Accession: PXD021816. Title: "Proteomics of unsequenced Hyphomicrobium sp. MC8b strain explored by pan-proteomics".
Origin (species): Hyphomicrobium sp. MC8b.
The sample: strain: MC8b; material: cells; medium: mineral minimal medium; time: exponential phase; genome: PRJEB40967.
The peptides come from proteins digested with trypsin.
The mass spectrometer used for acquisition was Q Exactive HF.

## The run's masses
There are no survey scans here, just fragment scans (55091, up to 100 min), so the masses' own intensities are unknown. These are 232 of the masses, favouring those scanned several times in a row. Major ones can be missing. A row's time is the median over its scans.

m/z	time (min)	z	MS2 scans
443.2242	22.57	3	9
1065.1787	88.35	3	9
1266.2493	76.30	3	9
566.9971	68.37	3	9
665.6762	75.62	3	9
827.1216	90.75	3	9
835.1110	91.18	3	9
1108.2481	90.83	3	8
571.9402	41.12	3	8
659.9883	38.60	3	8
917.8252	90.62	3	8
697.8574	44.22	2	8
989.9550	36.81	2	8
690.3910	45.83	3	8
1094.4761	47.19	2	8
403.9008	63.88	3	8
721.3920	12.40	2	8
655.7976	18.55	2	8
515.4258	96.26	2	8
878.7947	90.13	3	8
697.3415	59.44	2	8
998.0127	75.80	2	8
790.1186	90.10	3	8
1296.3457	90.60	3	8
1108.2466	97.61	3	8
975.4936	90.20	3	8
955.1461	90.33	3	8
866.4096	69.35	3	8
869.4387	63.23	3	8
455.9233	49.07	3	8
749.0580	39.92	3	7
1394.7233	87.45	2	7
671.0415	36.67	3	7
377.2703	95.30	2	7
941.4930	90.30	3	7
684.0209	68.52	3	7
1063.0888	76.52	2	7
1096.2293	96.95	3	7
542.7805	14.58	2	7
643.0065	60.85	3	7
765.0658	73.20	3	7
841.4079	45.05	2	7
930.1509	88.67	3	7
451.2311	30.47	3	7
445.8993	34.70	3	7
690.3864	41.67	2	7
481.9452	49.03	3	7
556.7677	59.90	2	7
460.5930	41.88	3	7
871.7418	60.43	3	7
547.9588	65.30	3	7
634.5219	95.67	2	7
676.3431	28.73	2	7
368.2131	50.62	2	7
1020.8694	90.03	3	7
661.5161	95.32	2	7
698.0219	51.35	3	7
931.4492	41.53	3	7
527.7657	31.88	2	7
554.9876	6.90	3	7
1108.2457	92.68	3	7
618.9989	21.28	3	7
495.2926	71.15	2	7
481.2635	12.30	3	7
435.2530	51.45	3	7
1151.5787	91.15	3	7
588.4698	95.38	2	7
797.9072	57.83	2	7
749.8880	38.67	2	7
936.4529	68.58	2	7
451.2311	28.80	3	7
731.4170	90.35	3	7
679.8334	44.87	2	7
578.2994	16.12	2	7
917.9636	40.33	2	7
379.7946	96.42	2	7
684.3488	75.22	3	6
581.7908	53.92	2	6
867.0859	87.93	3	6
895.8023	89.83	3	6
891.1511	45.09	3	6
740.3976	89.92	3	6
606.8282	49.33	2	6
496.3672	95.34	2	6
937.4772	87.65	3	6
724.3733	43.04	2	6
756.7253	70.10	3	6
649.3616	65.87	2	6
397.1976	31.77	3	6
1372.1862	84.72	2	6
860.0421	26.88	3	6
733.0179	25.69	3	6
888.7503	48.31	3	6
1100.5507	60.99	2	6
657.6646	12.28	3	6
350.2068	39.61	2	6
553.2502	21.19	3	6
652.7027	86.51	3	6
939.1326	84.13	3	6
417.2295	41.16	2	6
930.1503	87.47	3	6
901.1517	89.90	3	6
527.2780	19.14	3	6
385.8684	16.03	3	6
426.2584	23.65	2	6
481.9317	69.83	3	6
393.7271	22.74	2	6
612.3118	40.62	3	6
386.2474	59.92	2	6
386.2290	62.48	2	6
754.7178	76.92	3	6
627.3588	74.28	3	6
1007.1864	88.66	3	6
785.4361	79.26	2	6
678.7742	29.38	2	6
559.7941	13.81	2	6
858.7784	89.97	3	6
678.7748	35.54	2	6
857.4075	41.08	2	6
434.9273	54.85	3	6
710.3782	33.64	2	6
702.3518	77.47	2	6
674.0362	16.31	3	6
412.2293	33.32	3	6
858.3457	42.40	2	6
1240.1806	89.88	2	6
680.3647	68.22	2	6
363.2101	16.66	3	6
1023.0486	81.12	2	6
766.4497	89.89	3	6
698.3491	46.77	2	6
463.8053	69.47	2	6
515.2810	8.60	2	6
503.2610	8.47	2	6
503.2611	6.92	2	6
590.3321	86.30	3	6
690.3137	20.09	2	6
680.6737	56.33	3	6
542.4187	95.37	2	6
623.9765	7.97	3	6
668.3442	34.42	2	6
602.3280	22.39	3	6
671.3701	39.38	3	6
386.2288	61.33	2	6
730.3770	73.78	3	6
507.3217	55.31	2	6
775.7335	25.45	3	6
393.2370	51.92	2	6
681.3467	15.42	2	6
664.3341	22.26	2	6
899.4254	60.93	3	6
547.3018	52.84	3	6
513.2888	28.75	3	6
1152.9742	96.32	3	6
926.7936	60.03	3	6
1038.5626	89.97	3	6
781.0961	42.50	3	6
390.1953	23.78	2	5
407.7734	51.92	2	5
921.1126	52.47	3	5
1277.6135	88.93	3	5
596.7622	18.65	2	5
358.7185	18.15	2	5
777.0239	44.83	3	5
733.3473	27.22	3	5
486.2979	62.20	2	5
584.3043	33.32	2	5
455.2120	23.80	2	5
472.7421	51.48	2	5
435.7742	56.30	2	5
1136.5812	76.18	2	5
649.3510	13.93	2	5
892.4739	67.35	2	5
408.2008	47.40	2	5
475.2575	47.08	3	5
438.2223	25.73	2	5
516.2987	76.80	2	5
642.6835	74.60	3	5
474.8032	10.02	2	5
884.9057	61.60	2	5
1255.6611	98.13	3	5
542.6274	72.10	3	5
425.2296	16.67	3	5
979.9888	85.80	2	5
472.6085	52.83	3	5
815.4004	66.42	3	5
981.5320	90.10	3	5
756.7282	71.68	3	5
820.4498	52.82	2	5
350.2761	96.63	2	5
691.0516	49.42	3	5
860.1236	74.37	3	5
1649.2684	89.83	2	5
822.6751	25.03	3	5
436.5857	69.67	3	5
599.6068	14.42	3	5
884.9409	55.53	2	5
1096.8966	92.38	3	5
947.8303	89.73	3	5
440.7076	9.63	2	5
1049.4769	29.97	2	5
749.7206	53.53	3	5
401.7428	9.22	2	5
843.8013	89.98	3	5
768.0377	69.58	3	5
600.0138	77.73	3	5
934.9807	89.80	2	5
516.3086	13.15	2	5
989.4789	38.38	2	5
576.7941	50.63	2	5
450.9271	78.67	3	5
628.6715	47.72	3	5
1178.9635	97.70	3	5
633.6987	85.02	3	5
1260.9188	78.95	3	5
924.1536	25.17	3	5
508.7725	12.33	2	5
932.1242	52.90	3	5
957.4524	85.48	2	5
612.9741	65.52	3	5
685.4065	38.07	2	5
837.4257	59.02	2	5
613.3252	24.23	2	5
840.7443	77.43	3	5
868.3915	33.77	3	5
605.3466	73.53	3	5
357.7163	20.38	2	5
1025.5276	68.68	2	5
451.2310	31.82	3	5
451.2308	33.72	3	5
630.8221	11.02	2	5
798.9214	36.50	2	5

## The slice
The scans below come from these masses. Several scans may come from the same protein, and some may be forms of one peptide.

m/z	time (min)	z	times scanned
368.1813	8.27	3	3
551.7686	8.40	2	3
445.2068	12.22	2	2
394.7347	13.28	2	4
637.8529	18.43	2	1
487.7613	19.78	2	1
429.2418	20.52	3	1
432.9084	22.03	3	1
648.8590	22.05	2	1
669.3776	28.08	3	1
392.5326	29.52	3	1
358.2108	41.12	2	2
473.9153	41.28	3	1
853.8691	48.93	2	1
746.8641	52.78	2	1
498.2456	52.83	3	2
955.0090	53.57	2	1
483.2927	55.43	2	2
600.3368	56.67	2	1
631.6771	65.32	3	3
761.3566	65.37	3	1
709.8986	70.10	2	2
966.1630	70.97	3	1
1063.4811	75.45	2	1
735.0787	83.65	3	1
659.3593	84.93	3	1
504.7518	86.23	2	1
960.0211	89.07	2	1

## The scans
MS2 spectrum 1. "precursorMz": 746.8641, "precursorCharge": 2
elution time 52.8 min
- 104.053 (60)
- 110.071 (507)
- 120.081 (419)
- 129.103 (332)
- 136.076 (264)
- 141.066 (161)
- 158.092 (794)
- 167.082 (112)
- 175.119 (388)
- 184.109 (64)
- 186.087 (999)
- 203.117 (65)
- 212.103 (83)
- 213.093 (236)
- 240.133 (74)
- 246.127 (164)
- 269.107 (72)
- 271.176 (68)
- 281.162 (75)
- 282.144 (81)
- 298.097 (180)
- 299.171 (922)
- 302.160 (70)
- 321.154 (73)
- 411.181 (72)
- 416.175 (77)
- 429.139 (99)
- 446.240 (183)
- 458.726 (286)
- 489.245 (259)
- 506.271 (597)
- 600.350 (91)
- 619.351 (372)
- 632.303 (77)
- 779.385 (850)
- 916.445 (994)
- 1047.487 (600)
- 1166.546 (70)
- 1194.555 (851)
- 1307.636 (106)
Match: NAIFMHC[Carbamidomethyl]LPAYR, probability 0.99
Fragment annotation:
  175.119 y1 +R
  506.271 y4 +PAY
  619.351 y5 +L
  779.385 y6 +C[Carbamidomethyl]
  916.445 y7 +H
  458.726 y7 2+
  1047.487 y8 +M
  1194.555 y9 +F
  1307.636 y10 +I
  186.087 b2 +NA
  299.171 b3 +I
  446.240 b4 +F
  321.154 y2-NH3
  489.245 y4-NH3
  281.162 b3-H2O
  282.144 b3-NH3
  158.092 a2
  271.176 a3
  269.107 internal MH
  298.097 internal HC[Carbamidomethyl]
  411.181 internal HC[Carbamidomethyl]L
  416.175 internal FMH
  429.139 internal MHC[Carbamidomethyl]
  104.053 imm. M
  110.071 imm. H
  120.081 imm. F
  136.076 imm. Y

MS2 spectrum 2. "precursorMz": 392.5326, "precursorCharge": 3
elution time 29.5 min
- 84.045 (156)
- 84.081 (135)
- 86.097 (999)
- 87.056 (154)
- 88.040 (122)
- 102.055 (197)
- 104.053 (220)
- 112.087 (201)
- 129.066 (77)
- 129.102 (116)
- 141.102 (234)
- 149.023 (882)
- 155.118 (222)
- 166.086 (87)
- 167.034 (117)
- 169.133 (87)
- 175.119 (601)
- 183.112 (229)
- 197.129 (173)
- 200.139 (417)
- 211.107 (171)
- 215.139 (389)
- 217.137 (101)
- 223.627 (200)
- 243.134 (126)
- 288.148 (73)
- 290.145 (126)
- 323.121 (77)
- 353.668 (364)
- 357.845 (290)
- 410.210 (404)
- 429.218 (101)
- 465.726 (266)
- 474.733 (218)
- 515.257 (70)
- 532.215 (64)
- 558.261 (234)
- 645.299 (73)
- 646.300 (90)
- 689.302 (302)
Match: NLEIMERDR, probability 0.99
Fragment annotation:
  175.119 y1 +R
  290.145 y2 +D
  223.627 y3 2+ +R
  288.148 y4 2+ +E
  353.668 y5 2+ +M
  410.210 y6 2+ +I
  474.733 y7 2+ +E
  429.218 y3-NH3
  558.261 y4-NH3
  689.302 y5-NH3
  465.726 y7-H2O 2+
  211.107 b2-NH3
  87.056 a1
  200.139 a2
  215.139 internal LE-CO
  243.134 internal LE
  532.215 internal MERD
  84.045 imm. E-H2O
  86.097 imm. L/I
  88.040 imm. D
  102.055 imm. E
  104.053 imm. M
  112.087 imm. R-NH3

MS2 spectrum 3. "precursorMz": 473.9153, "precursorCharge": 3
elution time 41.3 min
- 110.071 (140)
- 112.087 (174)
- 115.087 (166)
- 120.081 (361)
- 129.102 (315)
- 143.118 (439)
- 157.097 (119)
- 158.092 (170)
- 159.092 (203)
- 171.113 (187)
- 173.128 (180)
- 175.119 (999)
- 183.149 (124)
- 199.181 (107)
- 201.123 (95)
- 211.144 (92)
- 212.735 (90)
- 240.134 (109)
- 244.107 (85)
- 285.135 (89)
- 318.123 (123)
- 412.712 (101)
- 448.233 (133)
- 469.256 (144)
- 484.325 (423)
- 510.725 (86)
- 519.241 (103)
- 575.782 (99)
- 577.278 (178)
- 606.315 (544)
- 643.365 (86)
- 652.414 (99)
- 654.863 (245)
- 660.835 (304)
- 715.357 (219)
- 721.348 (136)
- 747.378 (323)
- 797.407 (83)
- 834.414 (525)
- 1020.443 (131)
Match: VGLIC[Carbamidomethyl]RDHFFR, probability 0.99
Fragment annotation:
  175.119 y1 +R
  469.256 y3 +FF
  606.315 y4 +H
  721.348 y5 +D
  519.241 y7 2+ +C[Carbamidomethyl]R
  575.782 y8 2+ +I
  660.835 y10 2+ +GL
  157.097 b2 +VG
  158.092 y1-NH3
  1020.443 y7-NH3
  510.725 y7-NH3 2+
  129.102 a2
  143.118 internal GL-CO
  171.113 internal GL
  285.135 internal HF
  110.071 imm. H
  112.087 imm. R-NH3
  120.081 imm. F

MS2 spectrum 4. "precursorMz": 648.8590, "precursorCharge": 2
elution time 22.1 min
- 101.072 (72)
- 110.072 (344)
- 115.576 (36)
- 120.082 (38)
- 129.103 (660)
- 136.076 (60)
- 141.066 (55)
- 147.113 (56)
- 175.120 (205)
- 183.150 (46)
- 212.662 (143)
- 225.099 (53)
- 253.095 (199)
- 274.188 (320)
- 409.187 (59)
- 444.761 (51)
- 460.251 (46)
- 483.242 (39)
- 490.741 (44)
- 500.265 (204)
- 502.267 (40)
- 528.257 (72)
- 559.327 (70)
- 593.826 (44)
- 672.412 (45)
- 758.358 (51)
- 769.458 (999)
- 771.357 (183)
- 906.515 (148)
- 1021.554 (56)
Match: FKDHPLVGEVR, probability 0.98
Fragment annotation:
  175.120 y1 +R
  274.188 y2 +V
  460.251 y4 +GE
  559.327 y5 +V
  672.412 y6 +L
  769.458 y7 +P
  906.515 y8 +H
  1021.554 y9 +D
  528.257 b4
  444.761 y8-H2O 2+
  502.267 y9-H2O 2+
  500.265 a4
  225.099 internal DH-CO
  253.095 internal DH
  110.072 imm. H
  120.082 imm. F

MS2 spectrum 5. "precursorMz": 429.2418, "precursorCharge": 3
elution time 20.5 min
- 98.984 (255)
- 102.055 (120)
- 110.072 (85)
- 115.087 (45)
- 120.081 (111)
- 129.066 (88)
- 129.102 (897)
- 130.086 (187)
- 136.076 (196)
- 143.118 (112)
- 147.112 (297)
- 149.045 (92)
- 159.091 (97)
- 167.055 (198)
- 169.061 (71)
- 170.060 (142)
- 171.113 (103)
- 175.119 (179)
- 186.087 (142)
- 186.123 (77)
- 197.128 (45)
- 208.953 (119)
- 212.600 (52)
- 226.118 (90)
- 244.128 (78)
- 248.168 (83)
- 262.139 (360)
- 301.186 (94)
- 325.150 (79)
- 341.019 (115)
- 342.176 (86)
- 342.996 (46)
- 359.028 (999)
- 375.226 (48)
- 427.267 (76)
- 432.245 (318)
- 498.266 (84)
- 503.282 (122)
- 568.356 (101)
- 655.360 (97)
Match: IKGQINEAGLDK, probability 0.99
Fragment annotation:
  147.112 y1 +K
  262.139 y2 +D
  375.226 y3 +L
  432.245 y4 +G
  503.282 y5 +A
  427.267 b4
  129.102 y1-H2O
  130.086 y1-NH3
  244.128 y2-H2O
  102.055 imm. E

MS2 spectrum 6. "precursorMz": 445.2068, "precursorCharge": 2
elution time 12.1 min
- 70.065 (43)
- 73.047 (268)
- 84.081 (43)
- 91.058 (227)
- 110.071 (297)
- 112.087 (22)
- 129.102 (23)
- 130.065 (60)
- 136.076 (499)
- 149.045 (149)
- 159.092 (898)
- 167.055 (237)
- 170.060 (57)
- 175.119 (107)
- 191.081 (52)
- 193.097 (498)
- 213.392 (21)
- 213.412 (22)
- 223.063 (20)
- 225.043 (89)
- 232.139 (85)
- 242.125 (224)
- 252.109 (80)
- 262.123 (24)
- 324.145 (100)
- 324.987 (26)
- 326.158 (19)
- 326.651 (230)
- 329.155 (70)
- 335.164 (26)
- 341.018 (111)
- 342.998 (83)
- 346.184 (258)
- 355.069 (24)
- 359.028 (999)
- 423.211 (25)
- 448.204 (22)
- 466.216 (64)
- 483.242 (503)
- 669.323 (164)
Match: GYWHNGR, probability 0.99
Fragment annotation:
  175.119 y1 +R
  232.139 y2 +G
  346.184 y3 +N
  483.242 y4 +H
  242.125 y4 2+
  669.323 y5 +W
  335.164 y5 2+
  329.155 y3-NH3
  466.216 y4-NH3
  326.651 y5-NH3 2+
  193.097 a2
  252.109 internal HN
  324.145 internal WH
  110.071 imm. H
  112.087 imm. R-NH3
  136.076 imm. Y
  159.092 imm. W

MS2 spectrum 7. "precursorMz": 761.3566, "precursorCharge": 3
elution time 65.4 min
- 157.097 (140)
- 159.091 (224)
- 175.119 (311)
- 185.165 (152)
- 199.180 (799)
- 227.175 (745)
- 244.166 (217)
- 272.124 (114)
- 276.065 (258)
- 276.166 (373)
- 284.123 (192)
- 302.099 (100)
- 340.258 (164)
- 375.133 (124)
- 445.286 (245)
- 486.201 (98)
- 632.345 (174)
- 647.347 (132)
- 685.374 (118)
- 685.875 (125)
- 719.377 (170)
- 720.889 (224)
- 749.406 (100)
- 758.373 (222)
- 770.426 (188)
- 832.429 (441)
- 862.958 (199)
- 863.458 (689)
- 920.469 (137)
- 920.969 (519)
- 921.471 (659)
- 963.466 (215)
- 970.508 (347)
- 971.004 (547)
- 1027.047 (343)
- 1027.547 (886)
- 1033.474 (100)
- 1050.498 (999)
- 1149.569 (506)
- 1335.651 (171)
Match: unidentified

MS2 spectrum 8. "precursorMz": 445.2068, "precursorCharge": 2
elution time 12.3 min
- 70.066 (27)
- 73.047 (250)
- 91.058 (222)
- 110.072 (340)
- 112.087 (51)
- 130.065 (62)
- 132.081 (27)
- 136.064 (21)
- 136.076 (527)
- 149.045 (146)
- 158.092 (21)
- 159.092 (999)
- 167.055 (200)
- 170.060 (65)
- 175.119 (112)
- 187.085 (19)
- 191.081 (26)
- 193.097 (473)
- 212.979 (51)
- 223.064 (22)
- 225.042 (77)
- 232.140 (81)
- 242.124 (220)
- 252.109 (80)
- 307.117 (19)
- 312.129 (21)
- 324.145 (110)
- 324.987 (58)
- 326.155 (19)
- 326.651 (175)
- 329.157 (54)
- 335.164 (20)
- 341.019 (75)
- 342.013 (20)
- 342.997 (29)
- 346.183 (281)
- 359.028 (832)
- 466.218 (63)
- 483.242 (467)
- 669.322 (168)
Same precursor as scan 6 and at about the same time. Shared peaks include that scan's y1, y2, y3, y4, y4 2+, y5 and y5 2+.
Match: GYWHNGR, probability 0.99
Fragment annotation:
  175.119 y1 +R
  232.140 y2 +G
  346.183 y3 +N
  483.242 y4 +H
  242.124 y4 2+
  669.322 y5 +W
  335.164 y5 2+
  158.092 y1-NH3
  329.157 y3-NH3
  466.218 y4-NH3
  326.651 y5-NH3 2+
  193.097 a2
  252.109 internal HN
  324.145 internal WH
  110.072 imm. H
  112.087 imm. R-NH3
  136.076 imm. Y
  159.092 imm. W

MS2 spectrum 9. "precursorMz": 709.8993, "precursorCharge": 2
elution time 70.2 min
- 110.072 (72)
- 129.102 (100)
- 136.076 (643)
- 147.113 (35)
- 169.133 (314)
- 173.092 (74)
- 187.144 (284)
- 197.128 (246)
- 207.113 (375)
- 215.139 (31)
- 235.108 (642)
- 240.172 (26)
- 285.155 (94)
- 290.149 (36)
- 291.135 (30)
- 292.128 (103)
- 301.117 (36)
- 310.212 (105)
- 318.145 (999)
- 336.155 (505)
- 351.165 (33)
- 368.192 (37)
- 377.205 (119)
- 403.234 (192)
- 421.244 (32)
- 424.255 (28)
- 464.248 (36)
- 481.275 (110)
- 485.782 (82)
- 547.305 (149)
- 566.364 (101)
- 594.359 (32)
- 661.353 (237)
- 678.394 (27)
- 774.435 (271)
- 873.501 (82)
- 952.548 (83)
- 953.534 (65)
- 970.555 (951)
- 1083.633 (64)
Match: YATIPVINGLTEK, probability 0.99
Fragment annotation:
  147.113 y1 +K
  377.205 y3 +TE
  547.305 y5 +GL
  661.353 y6 +N
  774.435 y7 +I
  873.501 y8 +V
  970.555 y9 +P
  485.782 y9 2+
  1083.633 y10 +I
  235.108 b2 +YA
  336.155 b3 +T
  129.102 y1-H2O
  952.548 y9-H2O
  953.534 y9-NH3
  318.145 b3-H2O
  207.113 a2
  169.133 internal PV-CO
  173.092 internal AT
  187.144 internal TI-CO
  197.128 internal PV
  215.139 internal TI
  285.155 internal ING
  310.212 internal IPV
  424.255 internal PVIN
  481.275 internal PVING
  594.359 internal PVINGL
  136.076 imm. Y

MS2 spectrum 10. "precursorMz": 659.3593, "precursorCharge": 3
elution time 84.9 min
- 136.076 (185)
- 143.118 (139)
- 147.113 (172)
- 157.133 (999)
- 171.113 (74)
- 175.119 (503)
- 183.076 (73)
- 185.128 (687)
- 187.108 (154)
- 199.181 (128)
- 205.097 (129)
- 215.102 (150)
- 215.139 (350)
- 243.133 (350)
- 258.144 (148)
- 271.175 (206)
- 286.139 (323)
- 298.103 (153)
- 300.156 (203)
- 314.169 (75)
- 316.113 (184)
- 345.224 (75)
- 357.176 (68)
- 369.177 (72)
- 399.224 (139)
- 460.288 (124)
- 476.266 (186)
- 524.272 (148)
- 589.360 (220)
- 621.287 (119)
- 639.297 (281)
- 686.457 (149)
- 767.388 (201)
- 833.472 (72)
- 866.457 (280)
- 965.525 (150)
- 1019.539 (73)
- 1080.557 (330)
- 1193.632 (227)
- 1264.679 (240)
Match: ALLEADVALDVVKDFTEK, probability 0.99
Fragment annotation:
  147.113 y1 +K
  524.272 y4 +FTE
  639.297 y5 +D
  767.388 y6 +K
  866.457 y7 +V
  965.525 y8 +V
  1080.557 y9 +D
  1193.632 y10 +L
  1264.679 y11 +A
  185.128 b2 +AL
  258.144 y2-H2O
  621.287 y5-H2O
  157.133 a2
  143.118 internal VA-CO
  171.113 internal VA
  187.108 internal DV-CO
  215.102 internal DV
  215.139 internal LE-CO
  243.133 internal LE
  286.139 internal ADV
  298.103 internal EAD-H2O
  300.156 internal ALD
  314.169 internal LEA
  316.113 internal EAD
  357.176 internal ADVA
  399.224 internal DVAL

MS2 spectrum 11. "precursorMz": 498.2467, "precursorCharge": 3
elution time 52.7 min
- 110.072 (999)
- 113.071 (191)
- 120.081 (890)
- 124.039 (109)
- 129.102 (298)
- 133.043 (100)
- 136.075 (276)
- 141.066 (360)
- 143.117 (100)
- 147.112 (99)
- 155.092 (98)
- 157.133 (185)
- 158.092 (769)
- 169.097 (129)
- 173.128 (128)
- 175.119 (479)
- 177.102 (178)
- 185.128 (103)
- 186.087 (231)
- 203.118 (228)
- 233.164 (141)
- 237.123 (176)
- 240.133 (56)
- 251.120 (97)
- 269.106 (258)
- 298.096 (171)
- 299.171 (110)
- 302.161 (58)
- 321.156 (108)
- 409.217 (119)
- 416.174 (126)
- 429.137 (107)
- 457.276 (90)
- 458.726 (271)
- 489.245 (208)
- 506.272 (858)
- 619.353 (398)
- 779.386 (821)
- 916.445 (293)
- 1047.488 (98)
The same neutral mass as scan 1, in a different charge state and at about the same time. Shared peaks include scan 1's b3, y1, y4, y5, y6, y7, y7 2+ and y8.
Match: NAIFMHC[Carbamidomethyl]LPAYR, probability 0.99
Fragment annotation:
  175.119 y1 +R
  409.217 y3 +AY
  506.272 y4 +P
  619.353 y5 +L
  779.386 y6 +C[Carbamidomethyl]
  916.445 y7 +H
  458.726 y7 2+
  1047.488 y8 +M
  186.087 b2 +NA
  299.171 b3 +I
  321.156 y2-NH3
  489.245 y4-NH3
  158.092 a2
  157.133 internal AI-CO
  169.097 internal PA
  185.128 internal AI
  269.106 internal MH
  298.096 internal HC[Carbamidomethyl]
  416.174 internal FMH
  429.137 internal MHC[Carbamidomethyl]
  110.072 imm. H
  120.081 imm. F
  133.043 imm. C(cam)
  136.075 imm. Y

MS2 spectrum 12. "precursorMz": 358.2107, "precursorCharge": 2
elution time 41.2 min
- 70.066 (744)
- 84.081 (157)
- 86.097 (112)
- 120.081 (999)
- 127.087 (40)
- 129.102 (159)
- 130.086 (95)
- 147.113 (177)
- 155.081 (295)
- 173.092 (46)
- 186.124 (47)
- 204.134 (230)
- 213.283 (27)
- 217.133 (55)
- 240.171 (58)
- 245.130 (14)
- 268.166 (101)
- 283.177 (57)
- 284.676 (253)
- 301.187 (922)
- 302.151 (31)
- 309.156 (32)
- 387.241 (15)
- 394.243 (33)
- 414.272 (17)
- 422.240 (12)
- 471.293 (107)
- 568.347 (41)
Match: FPGLPGK, probability 0.99
Fragment annotation:
  147.113 y1 +K
  204.134 y2 +G
  301.187 y3 +P
  414.272 y4 +L
  471.293 y5 +G
  568.347 y6 +P
  284.676 y6 2+
  245.130 b2 +FP
  302.151 b3 +G
  129.102 y1-H2O
  130.086 y1-NH3
  186.124 y2-H2O
  283.177 y3-H2O
  217.133 a2
  127.087 internal PG-CO
  155.081 internal PG
  268.166 internal PGL
  422.240 internal PGLPG
  70.066 imm. P
  84.081 imm. K-NH3
  86.097 imm. L/I
  120.081 imm. F

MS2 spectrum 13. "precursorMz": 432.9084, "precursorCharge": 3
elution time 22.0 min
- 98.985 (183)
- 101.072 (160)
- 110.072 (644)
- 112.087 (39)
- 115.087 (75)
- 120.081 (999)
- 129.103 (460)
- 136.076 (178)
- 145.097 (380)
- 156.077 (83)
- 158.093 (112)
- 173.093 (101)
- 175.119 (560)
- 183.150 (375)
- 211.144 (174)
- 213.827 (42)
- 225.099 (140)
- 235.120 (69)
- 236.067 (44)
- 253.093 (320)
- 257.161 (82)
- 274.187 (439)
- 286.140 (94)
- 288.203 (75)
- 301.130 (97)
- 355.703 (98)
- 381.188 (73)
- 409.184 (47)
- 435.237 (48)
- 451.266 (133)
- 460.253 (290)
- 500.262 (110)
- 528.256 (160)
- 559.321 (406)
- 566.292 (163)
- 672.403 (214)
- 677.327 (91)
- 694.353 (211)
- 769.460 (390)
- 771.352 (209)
The same neutral mass as scan 4, at another charge and at about the same time. Recurring here: that scan's b4, y1, y2, y4, y5, y6 and y7.
Match: FKDHPLVGEVR, probability 0.98
Fragment annotation:
  175.119 y1 +R
  274.187 y2 +V
  460.253 y4 +GE
  559.321 y5 +V
  672.403 y6 +L
  769.460 y7 +P
  528.256 b4
  158.093 y1-NH3
  257.161 y2-NH3
  500.262 a4
  183.150 internal PL-CO
  211.144 internal PL
  225.099 internal DH-CO
  235.120 internal HP
  253.093 internal DH
  286.140 internal VGE
  381.188 internal KDH
  110.072 imm. H
  112.087 imm. R-NH3
  120.081 imm. F

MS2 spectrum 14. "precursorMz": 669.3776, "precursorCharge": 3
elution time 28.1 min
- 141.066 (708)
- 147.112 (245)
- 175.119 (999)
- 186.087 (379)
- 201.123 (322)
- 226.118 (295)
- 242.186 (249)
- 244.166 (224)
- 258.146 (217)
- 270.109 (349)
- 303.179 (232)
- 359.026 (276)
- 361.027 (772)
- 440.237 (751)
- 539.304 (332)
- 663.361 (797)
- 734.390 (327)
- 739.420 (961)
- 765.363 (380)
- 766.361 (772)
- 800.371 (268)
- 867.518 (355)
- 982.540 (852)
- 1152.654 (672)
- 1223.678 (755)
Compared with scan 5, the neutral mass is about 720.41 Da heavier. Moved by the same mass: that scan's y1 to 867.518 (y7 here), y2 to 982.540 (y8 here), y4 to 1152.654 (y10 here), y5 to 1223.678 (y11 here).
Match: IKGQINEAGLDKSLVHQR, probability 0.99
Fragment annotation:
  175.119 y1 +R
  303.179 y2 +Q
  440.237 y3 +H
  539.304 y4 +V
  739.420 y6 +SL
  867.518 y7 +K
  982.540 y8 +D
  1152.654 y10 +GL
  1223.678 y11 +A
  242.186 b2 +IK
  186.087 internal GQ
  201.123 internal SL

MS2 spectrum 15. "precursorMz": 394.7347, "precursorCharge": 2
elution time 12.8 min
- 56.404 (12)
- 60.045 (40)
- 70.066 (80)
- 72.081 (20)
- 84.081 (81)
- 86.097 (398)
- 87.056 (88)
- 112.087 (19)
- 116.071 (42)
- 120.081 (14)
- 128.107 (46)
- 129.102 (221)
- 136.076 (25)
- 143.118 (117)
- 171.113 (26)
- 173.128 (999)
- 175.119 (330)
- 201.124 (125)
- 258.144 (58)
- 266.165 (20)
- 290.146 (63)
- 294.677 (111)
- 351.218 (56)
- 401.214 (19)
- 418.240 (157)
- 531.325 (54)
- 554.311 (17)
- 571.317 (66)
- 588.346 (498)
Match: ISGIDKR, probability 0.25; else ISGLDKR, probability 0.25; else another sequence or form, probability 0.50
The I/L forms fit the peaks equally well.
Fragment annotation (first sequence):
  175.119 y1 +R
  418.240 y3 +DK
  531.325 y4 +I
  266.165 y4 2+
  588.346 y5 +G
  294.677 y5 2+
  201.124 b2 +IS
  258.144 b3 +G
  401.214 y3-NH3
  571.317 y5-NH3
  173.128 a2
  143.118 internal GI-CO
  171.113 internal GI
  60.045 imm. S
  84.081 imm. K-NH3
  86.097 imm. L/I
  112.087 imm. R-NH3

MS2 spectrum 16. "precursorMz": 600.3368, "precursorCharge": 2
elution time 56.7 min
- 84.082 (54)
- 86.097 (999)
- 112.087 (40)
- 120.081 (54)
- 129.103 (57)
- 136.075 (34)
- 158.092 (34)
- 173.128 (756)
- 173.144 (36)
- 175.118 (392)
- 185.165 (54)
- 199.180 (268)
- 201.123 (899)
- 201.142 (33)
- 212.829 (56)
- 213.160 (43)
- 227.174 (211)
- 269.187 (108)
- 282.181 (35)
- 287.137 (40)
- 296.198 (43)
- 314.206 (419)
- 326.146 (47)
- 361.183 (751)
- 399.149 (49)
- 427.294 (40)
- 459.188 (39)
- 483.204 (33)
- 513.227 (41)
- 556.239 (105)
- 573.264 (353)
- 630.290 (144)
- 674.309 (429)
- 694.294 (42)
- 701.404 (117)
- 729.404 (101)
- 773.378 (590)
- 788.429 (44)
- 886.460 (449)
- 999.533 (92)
Match: SLILVTPDGER, probability 0.99
Fragment annotation:
  175.118 y1 +R
  361.183 y3 +GE
  573.264 y5 +PD
  287.137 y5 2+
  674.309 y6 +T
  773.378 y7 +V
  886.460 y8 +L
  201.123 b2 +SL
  314.206 b3 +I
  427.294 b4 +L
  158.092 y1-NH3
  556.239 y5-NH3
  296.198 b3-H2O
  173.128 a2
  185.165 internal LV-CO
  199.180 internal LI-CO
  213.160 internal LV
  227.174 internal LI
  399.149 internal PDGE
  86.097 imm. L/I
  112.087 imm. R-NH3

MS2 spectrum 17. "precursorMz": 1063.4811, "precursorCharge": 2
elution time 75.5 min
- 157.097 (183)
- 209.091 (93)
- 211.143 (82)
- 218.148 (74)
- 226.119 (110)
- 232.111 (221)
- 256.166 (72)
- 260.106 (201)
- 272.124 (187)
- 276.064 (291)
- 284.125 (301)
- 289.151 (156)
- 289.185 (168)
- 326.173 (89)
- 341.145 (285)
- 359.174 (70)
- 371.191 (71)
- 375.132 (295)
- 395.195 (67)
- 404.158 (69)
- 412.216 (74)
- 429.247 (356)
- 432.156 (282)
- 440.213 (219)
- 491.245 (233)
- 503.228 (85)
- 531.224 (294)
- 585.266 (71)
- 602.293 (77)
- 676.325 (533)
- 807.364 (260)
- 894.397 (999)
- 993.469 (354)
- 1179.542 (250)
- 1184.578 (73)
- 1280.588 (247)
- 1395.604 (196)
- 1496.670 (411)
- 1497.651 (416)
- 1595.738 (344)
Match: no confident match

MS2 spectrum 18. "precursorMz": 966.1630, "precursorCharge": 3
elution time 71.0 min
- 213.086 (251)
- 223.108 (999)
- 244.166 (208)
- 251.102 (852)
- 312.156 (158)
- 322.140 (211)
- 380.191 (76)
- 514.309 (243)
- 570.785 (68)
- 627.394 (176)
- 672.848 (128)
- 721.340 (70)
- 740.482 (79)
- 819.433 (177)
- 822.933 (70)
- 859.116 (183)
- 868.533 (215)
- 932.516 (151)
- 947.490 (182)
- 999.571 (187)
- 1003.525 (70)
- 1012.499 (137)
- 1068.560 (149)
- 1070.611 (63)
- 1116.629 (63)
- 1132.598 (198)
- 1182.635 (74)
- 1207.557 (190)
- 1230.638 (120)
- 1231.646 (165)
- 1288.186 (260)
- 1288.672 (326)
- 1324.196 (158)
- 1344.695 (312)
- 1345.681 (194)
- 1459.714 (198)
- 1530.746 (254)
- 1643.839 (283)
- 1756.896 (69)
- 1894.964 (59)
Match: SYAPDVKLEHILADNC[Carbamidomethyl]AMQLIRNPK, probability 0.99
Fragment annotation:
  244.166 y2 +PK
  514.309 y4 +RN
  627.394 y5 +I
  740.482 y6 +L
  868.533 y7 +Q
  999.571 y8 +M
  1070.611 y9 +A
  1230.638 y10 +C[Carbamidomethyl]
  1344.695 y11 +N
  672.848 y11 2+
  1459.714 y12 +D
  1530.746 y13 +A
  1643.839 y14 +L
  1756.896 y15 +I
  947.490 y16 2+ +H
  1068.560 y18 2+ +LE
  1132.598 y19 2+ +K
  1288.186 y22 2+ +PDV
  859.116 y22 3+
  251.102 b2 +SY
  322.140 b3 +A
  1003.525 b9
  570.785 b10 2+ +H
  223.108 a2
  213.086 internal PD
  312.156 internal PDV
  380.191 internal LEH
  1231.646 y10 isotope

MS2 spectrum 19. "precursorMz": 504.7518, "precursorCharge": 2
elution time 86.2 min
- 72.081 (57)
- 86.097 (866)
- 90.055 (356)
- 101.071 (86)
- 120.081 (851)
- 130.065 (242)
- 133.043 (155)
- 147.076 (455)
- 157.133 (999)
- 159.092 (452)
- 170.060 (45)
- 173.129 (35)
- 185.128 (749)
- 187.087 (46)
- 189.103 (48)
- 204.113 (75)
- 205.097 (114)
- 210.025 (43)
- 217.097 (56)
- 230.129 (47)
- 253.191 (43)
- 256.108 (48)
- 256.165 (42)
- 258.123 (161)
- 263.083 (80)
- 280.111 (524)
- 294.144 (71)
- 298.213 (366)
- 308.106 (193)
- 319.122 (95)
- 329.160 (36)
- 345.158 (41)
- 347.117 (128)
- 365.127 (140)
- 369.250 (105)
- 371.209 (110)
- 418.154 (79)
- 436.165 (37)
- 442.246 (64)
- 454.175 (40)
Match: AILAWC[Carbamidomethyl]FGA, probability 0.99
Fragment annotation:
  90.055 y1 +A
  147.076 y2 +G
  294.144 y3 +F
  454.175 y4 +C[Carbamidomethyl]
  185.128 b2 +AI
  298.213 b3 +L
  369.250 b4 +A
  436.165 y4-H2O
  157.133 a2
  205.097 internal FG
  230.129 internal AW-CO
  258.123 internal AW
  280.111 internal C[Carbamidomethyl]F-CO
  308.106 internal C[Carbamidomethyl]F
  319.122 internal WC[Carbamidomethyl]-CO
  347.117 internal WC[Carbamidomethyl]
  365.127 internal C[Carbamidomethyl]FG
  371.209 internal LAW
  418.154 internal AWC[Carbamidomethyl]
  86.097 imm. L/I
  120.081 imm. F
  133.043 imm. C(cam)
  159.092 imm. W

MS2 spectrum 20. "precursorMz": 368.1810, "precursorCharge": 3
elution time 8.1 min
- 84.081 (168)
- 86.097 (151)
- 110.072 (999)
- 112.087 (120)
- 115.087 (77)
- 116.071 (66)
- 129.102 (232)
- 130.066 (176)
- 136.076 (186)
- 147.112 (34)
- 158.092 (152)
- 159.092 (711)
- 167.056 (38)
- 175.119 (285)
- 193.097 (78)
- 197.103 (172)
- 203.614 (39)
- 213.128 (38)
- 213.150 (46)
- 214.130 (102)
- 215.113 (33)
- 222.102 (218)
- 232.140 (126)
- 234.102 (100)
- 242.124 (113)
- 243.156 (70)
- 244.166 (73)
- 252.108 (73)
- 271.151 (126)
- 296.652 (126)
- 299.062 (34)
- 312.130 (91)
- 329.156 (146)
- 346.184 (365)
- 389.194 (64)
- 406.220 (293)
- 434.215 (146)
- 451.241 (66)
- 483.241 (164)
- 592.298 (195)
Against scan 6, the neutral mass is about 213.12 Da heavier. The peaks in common include that scan's y1, y2, y3, y4 and y4 2+.
Match: GRGYWHNGR, probability 0.99
Fragment annotation:
  175.119 y1 +R
  232.140 y2 +G
  346.184 y3 +N
  483.241 y4 +H
  242.124 y4 2+
  214.130 b2 +GR
  271.151 b3 +G
  434.215 b4 +Y
  158.092 y1-NH3
  215.113 y2-NH3
  329.156 y3-NH3
  197.103 b2-NH3
  243.156 a3
  406.220 a4
  252.108 internal HN
  110.072 imm. H
  112.087 imm. R-NH3
  136.076 imm. Y
  159.092 imm. W

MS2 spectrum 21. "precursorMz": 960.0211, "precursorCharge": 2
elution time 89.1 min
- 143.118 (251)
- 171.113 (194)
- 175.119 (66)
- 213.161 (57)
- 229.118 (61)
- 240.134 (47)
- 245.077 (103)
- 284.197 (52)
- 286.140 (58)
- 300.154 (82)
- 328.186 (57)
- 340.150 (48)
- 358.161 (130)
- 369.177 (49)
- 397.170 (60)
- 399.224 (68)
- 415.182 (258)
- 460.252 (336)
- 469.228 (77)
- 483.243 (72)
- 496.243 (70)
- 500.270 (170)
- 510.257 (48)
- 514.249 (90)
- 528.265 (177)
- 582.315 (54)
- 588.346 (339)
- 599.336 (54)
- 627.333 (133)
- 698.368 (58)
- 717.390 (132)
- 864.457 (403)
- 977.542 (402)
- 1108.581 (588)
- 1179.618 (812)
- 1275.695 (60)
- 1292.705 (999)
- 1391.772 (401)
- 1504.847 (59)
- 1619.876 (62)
Match: GIEDCVLVLIFEKPSTR, probability 0.95
Fragment annotation:
  175.119 y1 +R
  460.252 y4 +PST
  588.346 y5 +K
  717.390 y6 +E
  864.457 y7 +F
  977.542 y8 +I
  1504.847 y13
  1619.876 y14 +D
  171.113 b2 +GI
  300.154 b3 +E
  415.182 b4 +D
  397.170 b4-H2O
  143.118 a2
  286.140 internal PST
  340.150 internal IED-H2O
  358.161 internal IED

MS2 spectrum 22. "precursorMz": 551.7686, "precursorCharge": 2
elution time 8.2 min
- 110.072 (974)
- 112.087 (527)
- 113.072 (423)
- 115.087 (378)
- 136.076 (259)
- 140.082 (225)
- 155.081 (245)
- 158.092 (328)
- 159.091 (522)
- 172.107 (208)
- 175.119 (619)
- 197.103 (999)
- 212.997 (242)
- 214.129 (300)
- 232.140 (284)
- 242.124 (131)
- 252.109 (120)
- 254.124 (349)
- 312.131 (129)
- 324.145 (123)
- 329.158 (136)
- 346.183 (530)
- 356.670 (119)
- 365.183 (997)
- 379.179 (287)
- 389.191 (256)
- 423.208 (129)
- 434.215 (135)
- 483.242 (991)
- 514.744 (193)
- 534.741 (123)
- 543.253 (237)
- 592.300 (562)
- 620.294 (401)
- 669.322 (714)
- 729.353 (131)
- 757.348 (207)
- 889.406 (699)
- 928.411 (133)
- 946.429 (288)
The same neutral mass as scan 20, at another charge and at about the same time. Recurring here: that scan's b2, b4, y1, y2, y3, y4 and y4 2+.
Match: GRGYWHNGR, probability 0.99
Fragment annotation:
  175.119 y1 +R
  232.140 y2 +G
  346.183 y3 +N
  483.242 y4 +H
  242.124 y4 2+
  669.322 y5 +W
  889.406 y7 +GY
  214.129 b2 +GR
  434.215 b4 +GY
  620.294 b5 +W
  757.348 b6 +H
  379.179 b6 2+
  928.411 b8 +NG
  158.092 y1-NH3
  329.158 y3-NH3
  514.744 y8-NH3 2+
  197.103 b2-NH3
  254.124 b3-NH3
  592.300 a5
  729.353 a6
  543.253 precursor-NH3 2+
  252.109 internal HN
  324.145 internal WH
  110.072 imm. H
  112.087 imm. R-NH3
  136.076 imm. Y
  159.091 imm. W

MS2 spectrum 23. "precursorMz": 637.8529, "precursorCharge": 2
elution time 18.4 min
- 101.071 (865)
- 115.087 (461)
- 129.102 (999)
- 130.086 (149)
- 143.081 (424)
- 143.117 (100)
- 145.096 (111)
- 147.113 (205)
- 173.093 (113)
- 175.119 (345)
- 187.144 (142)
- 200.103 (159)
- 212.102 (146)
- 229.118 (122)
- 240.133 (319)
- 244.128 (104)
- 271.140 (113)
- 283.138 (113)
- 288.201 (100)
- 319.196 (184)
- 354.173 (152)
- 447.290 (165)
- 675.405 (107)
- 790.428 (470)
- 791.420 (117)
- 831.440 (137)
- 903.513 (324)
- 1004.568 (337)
Match: AAQTIDVEKATK, probability 0.99
Fragment annotation:
  147.113 y1 +K
  319.196 y3 +AT
  447.290 y4 +K
  675.405 y6 +VE
  790.428 y7 +D
  903.513 y8 +I
  1004.568 y9 +T
  143.081 b2 +AA
  271.140 b3 +Q
  129.102 y1-H2O
  130.086 y1-NH3
  354.173 b4-H2O
  115.087 a2
  145.096 internal AT-CO
  173.093 internal AT
  200.103 internal AQ
  229.118 internal ID
  101.071 imm. Q

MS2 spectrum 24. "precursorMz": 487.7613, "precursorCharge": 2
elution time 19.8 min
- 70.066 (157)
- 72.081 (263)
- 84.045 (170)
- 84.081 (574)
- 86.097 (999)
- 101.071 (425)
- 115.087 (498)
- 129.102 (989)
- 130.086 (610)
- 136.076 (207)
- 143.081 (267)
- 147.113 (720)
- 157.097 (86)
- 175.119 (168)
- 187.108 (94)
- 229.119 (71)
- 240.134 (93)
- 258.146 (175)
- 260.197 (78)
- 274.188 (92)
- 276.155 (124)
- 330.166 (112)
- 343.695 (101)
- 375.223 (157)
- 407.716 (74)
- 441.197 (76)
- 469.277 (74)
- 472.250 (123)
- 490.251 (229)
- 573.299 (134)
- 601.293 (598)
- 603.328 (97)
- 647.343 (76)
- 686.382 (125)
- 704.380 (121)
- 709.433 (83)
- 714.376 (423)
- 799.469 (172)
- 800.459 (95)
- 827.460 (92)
Relative to scan 23, the neutral mass is about 300.18 Da lighter. Recurring here: that scan's b2 and y1. Shifted by that mass: that scan's y6 to 375.223 (y3 here), y7 to 490.251 (y4 here), y9 to 704.380 (y6 here).
Match: AAQTIDVEK, probability 0.99
Fragment annotation:
  147.113 y1 +K
  276.155 y2 +E
  375.223 y3 +V
  490.251 y4 +D
  704.380 y6 +TI
  143.081 b2 +AA
  129.102 y1-H2O
  130.086 y1-NH3
  258.146 y2-H2O
  407.716 y7-H2O 2+
  115.087 a2
  229.119 internal ID
  330.166 internal TID
  72.081 imm. V
  84.045 imm. E-H2O
  84.081 imm. K-NH3
  86.097 imm. L/I
  101.071 imm. Q

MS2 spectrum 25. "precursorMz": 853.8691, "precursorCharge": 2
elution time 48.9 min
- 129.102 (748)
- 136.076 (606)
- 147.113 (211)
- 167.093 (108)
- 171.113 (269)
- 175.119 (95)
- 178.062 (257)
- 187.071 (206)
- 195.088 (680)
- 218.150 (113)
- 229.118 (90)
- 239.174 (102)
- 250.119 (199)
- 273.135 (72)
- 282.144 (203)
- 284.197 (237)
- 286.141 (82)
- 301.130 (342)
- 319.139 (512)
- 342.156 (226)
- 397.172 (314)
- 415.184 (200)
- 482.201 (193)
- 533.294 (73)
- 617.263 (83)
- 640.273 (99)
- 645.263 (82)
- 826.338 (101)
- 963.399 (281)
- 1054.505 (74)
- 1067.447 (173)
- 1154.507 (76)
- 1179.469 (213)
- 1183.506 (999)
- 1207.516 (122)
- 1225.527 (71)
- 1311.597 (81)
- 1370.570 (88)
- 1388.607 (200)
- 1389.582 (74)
Match: EGLDITDHGESAYHY, probability 0.99
Fragment annotation:
  319.139 y2 +HY
  482.201 y3 +Y
  640.273 y5 +SA
  826.338 y7 +GE
  963.399 y8 +H
  1179.469 y10 +TD
  187.071 b2 +EG
  415.184 b4 +LD
  1067.447 b10
  1154.507 b11 +S
  1225.527 b12 +A
  1388.607 b13 +Y
  301.130 y2-H2O
  1389.582 y12-H2O
  282.144 b3-H2O
  397.172 b4-H2O
  1207.516 b12-H2O
  1370.570 b13-H2O
  167.093 internal HG-CO
  171.113 internal GL
  195.088 internal HG
  229.118 internal LD
  286.141 internal GLD
  136.076 imm. Y

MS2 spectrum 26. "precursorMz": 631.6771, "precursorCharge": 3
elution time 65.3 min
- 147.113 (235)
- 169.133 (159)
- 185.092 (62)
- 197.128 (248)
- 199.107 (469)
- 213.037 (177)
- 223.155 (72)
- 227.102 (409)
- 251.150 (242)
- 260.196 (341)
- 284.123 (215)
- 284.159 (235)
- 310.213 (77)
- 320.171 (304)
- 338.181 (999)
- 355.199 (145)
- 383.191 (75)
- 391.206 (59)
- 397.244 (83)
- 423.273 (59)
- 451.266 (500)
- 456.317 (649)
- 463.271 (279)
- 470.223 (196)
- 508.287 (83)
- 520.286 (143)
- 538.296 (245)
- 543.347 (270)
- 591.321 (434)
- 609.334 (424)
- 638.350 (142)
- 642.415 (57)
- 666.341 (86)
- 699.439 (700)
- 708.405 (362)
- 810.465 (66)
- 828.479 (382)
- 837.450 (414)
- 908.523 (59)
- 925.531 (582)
Match: SIHISAVN[Deamidated]MPEGVTPVIK, probability 0.85; else another sequence or form, probability 0.15
Fragment annotation:
  147.113 y1 +K
  260.196 y2 +I
  456.317 y4 +PV
  338.181 b3 +SIH
  451.266 b4 +I
  538.296 b5 +S
  609.334 b6 +A
  708.405 b7 +V
  320.171 b3-H2O
  520.286 b5-H2O
  591.321 b6-H2O
  423.273 a4
  169.133 internal PV-CO
  197.128 internal PV
  199.107 internal TP
  223.155 internal IH-CO
  227.102 internal PE
  251.150 internal IH
  284.123 internal PEG
  310.213 internal PVI
  355.199 internal GVTP
  383.191 internal PEGV
  397.244 internal VTPV

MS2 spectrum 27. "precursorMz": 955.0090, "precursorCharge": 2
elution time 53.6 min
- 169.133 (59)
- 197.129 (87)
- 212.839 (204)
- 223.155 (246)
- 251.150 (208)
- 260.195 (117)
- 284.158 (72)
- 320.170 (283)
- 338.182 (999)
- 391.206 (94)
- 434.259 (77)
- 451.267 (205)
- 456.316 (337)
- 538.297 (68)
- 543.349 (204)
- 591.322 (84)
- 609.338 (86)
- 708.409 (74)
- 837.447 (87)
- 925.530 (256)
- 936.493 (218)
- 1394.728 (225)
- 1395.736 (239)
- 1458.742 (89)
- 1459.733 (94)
Against scan 26, the neutral mass is about 15.99 Da heavier. Recurring here: that scan's b3, b4, b5, b6, b7, y2 and y4.
Match: SIHISAVN[Deamidated]M[Oxidation]PEGVTPVIK, probability 0.90
Fragment annotation:
  260.195 y2 +IK
  456.316 y4 +PV
  1458.742 y14
  338.182 b3 +SIH
  451.267 b4 +I
  538.297 b5 +S
  609.338 b6 +A
  708.409 b7 +V
  320.170 b3-H2O
  591.322 b6-H2O
  169.133 internal PV-CO
  197.129 internal PV
  223.155 internal IH-CO
  251.150 internal IH
  1459.733 y14 isotope

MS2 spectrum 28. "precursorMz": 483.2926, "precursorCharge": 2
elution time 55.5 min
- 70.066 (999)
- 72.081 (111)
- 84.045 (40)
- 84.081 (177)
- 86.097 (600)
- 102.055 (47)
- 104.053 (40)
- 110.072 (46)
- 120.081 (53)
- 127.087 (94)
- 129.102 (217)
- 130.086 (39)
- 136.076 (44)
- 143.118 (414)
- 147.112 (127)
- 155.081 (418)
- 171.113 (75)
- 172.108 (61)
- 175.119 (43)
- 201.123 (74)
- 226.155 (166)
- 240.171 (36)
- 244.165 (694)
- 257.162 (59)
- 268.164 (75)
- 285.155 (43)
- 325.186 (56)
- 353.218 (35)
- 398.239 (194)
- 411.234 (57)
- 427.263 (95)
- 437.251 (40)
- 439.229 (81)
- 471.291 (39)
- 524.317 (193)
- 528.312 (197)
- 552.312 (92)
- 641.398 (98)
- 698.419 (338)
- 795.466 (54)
Match: GLPGLGGGLPK, probability 0.99
Fragment annotation:
  147.112 y1 +K
  244.165 y2 +P
  471.291 y5 +GGL
  528.312 y6 +G
  641.398 y7 +L
  698.419 y8 +G
  795.466 y9 +P
  398.239 y9 2+
  171.113 b2 +GL
  268.164 b3 +P
  325.186 b4 +G
  552.312 b7 +LGG
  129.102 y1-H2O
  130.086 y1-NH3
  226.155 y2-H2O
  143.118 a2
  240.171 a3
  524.317 a7
  127.087 internal PG-CO
  155.081 internal PG
  285.155 internal GLGG
  439.229 internal PGLGGG
  70.066 imm. P
  84.081 imm. K-NH3
  86.097 imm. L/I

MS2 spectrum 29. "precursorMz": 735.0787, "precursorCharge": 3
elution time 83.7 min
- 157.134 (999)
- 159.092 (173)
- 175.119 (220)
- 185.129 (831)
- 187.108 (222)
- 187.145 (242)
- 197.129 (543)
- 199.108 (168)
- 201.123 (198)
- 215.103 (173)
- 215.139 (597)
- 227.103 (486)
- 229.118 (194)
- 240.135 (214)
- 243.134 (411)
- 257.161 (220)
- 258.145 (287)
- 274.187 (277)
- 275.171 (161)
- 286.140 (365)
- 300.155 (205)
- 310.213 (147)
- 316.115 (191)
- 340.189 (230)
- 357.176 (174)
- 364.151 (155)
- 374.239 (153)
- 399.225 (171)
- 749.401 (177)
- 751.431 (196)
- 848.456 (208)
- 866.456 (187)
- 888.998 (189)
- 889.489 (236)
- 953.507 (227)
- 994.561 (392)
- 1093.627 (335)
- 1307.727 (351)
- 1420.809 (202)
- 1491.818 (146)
Compared with scan 10, this peptide measures about 227.16 Da heavier. The peaks in common include scan 10's b2. Shifted by that mass: scan 10's y4 to 751.431 (y6 here), y5 to 866.456 (y7 here), y6 to 994.561 (y8 here), y7 to 1093.627 (y9 here), y9 to 1307.727 (y11 here).
Match: ALLEADVALDVVKDFTEKVK, probability 0.99
Fragment annotation:
  751.431 y6
  866.456 y7 +D
  994.561 y8 +K
  1093.627 y9 +V
  1307.727 y11 +DV
  1420.809 y12 +L
  1491.818 y13 +A
  888.998 y16 2+ +ADV
  953.507 y17 2+ +E
  185.129 b2 +AL
  848.456 y7-H2O
  157.134 a2
  286.140 internal ADV
  300.155 internal ALD
  316.115 internal EAD
  357.176 internal ADVA
  364.151 internal DFT
  399.225 internal DVAL

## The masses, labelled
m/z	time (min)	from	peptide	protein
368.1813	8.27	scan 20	GRGYWHNGR	Transmembrane protein (A0A1I7N2X7)
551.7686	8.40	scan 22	GRGYWHNGR	Transmembrane protein (A0A1I7N2X7)
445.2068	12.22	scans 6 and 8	GYWHNGR	Transmembrane protein (A0A1I7N2X7)
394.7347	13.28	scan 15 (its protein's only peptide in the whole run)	ISGIDKR (only a guess)	Uncharacterized protein (A0A1I7NJ47), if the peptide is right (rests on one peptide)
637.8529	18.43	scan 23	AAQTIDVEKATK	ffh
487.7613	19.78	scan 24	AAQTIDVEK	ffh
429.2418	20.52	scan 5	IKGQINEAGLDK	ffh
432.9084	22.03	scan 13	FKDHPLVGEVR	Putrescine aminotransferase (A0A1I7NF51)
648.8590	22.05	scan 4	FKDHPLVGEVR	Putrescine aminotransferase (A0A1I7NF51)
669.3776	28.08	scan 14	IKGQINEAGLDKSLVHQR	ffh
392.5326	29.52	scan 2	NLEIMERDR	Putrescine aminotransferase (A0A1I7NF51)
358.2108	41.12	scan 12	FPGLPGK	ffh
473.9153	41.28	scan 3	VGLIC[Carbamidomethyl]RDHFFR	Putrescine aminotransferase (A0A1I7NF51)
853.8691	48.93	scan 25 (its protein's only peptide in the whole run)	EGLDITDHGESAYHY	Ammonium transporter (N0BHL5) (rests on one peptide)
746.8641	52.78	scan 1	NAIFMHC[Carbamidomethyl]LPAYR	Ornithine carbamoyltransferase (N0AZX4)
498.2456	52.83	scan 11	NAIFMHC[Carbamidomethyl]LPAYR	Ornithine carbamoyltransferase (N0AZX4)
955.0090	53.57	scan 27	SIHISAVN[Deamidated]M[Oxidation]PEGVTPVIK	-
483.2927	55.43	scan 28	GLPGLGGGLPK	a variant or close relative of ffh
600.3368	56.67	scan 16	SLILVTPDGER	Sugar or nucleoside kinase, ribokinase family (A0A1I7NSD7)
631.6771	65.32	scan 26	SIHISAVN[Deamidated]MPEGVTPVIK	-
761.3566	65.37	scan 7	no label	-
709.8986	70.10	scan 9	YATIPVINGLTEK	a variant or close relative of Ornithine carbamoyltransferase (N0AZX4)
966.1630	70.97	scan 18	SYAPDVKLEHILADNC[Carbamidomethyl]AMQLIRNPK	-
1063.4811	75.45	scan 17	no label	-
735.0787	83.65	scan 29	ALLEADVALDVVKDFTEKVK	ffh
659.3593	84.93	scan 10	ALLEADVALDVVKDFTEK	ffh
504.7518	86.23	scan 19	AILAWC[Carbamidomethyl]FGA	a variant or close relative of Ornithine carbamoyltransferase (N0AZX4)
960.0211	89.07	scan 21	GIEDCVLVLIFEKPSTR	Ornithine carbamoyltransferase (N0AZX4)

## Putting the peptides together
- Scans 1, 9, 11, 19 and 21: 4 peptides of Ornithine carbamoyltransferase (HYPDE_22633, N0AZX4, Hyphomicrobium denitrificans) or of its close relatives.
- Scans 2, 3, 4 and 13: 3 peptides of Putrescine aminotransferase (SAMN04488557_1909, A0A1I7NF51, Hyphomicrobium facile). These scans cover residues 338-346, 366-376 and 402-412 of its 461 residues.
- Scans 5, 10, 12, 14, 23, 24, 28 and 29: 8 peptides of Signal recognition particle protein (ffh, A0A1I7NSS1, Hyphomicrobium facile) or of its close relatives.
- Scans 6, 8, 20 and 22: 2 peptides of Transmembrane protein (SAMN04488557_1152, A0A1I7N2X7, Hyphomicrobium facile). These scans cover residues 52-60 of its 92 residues.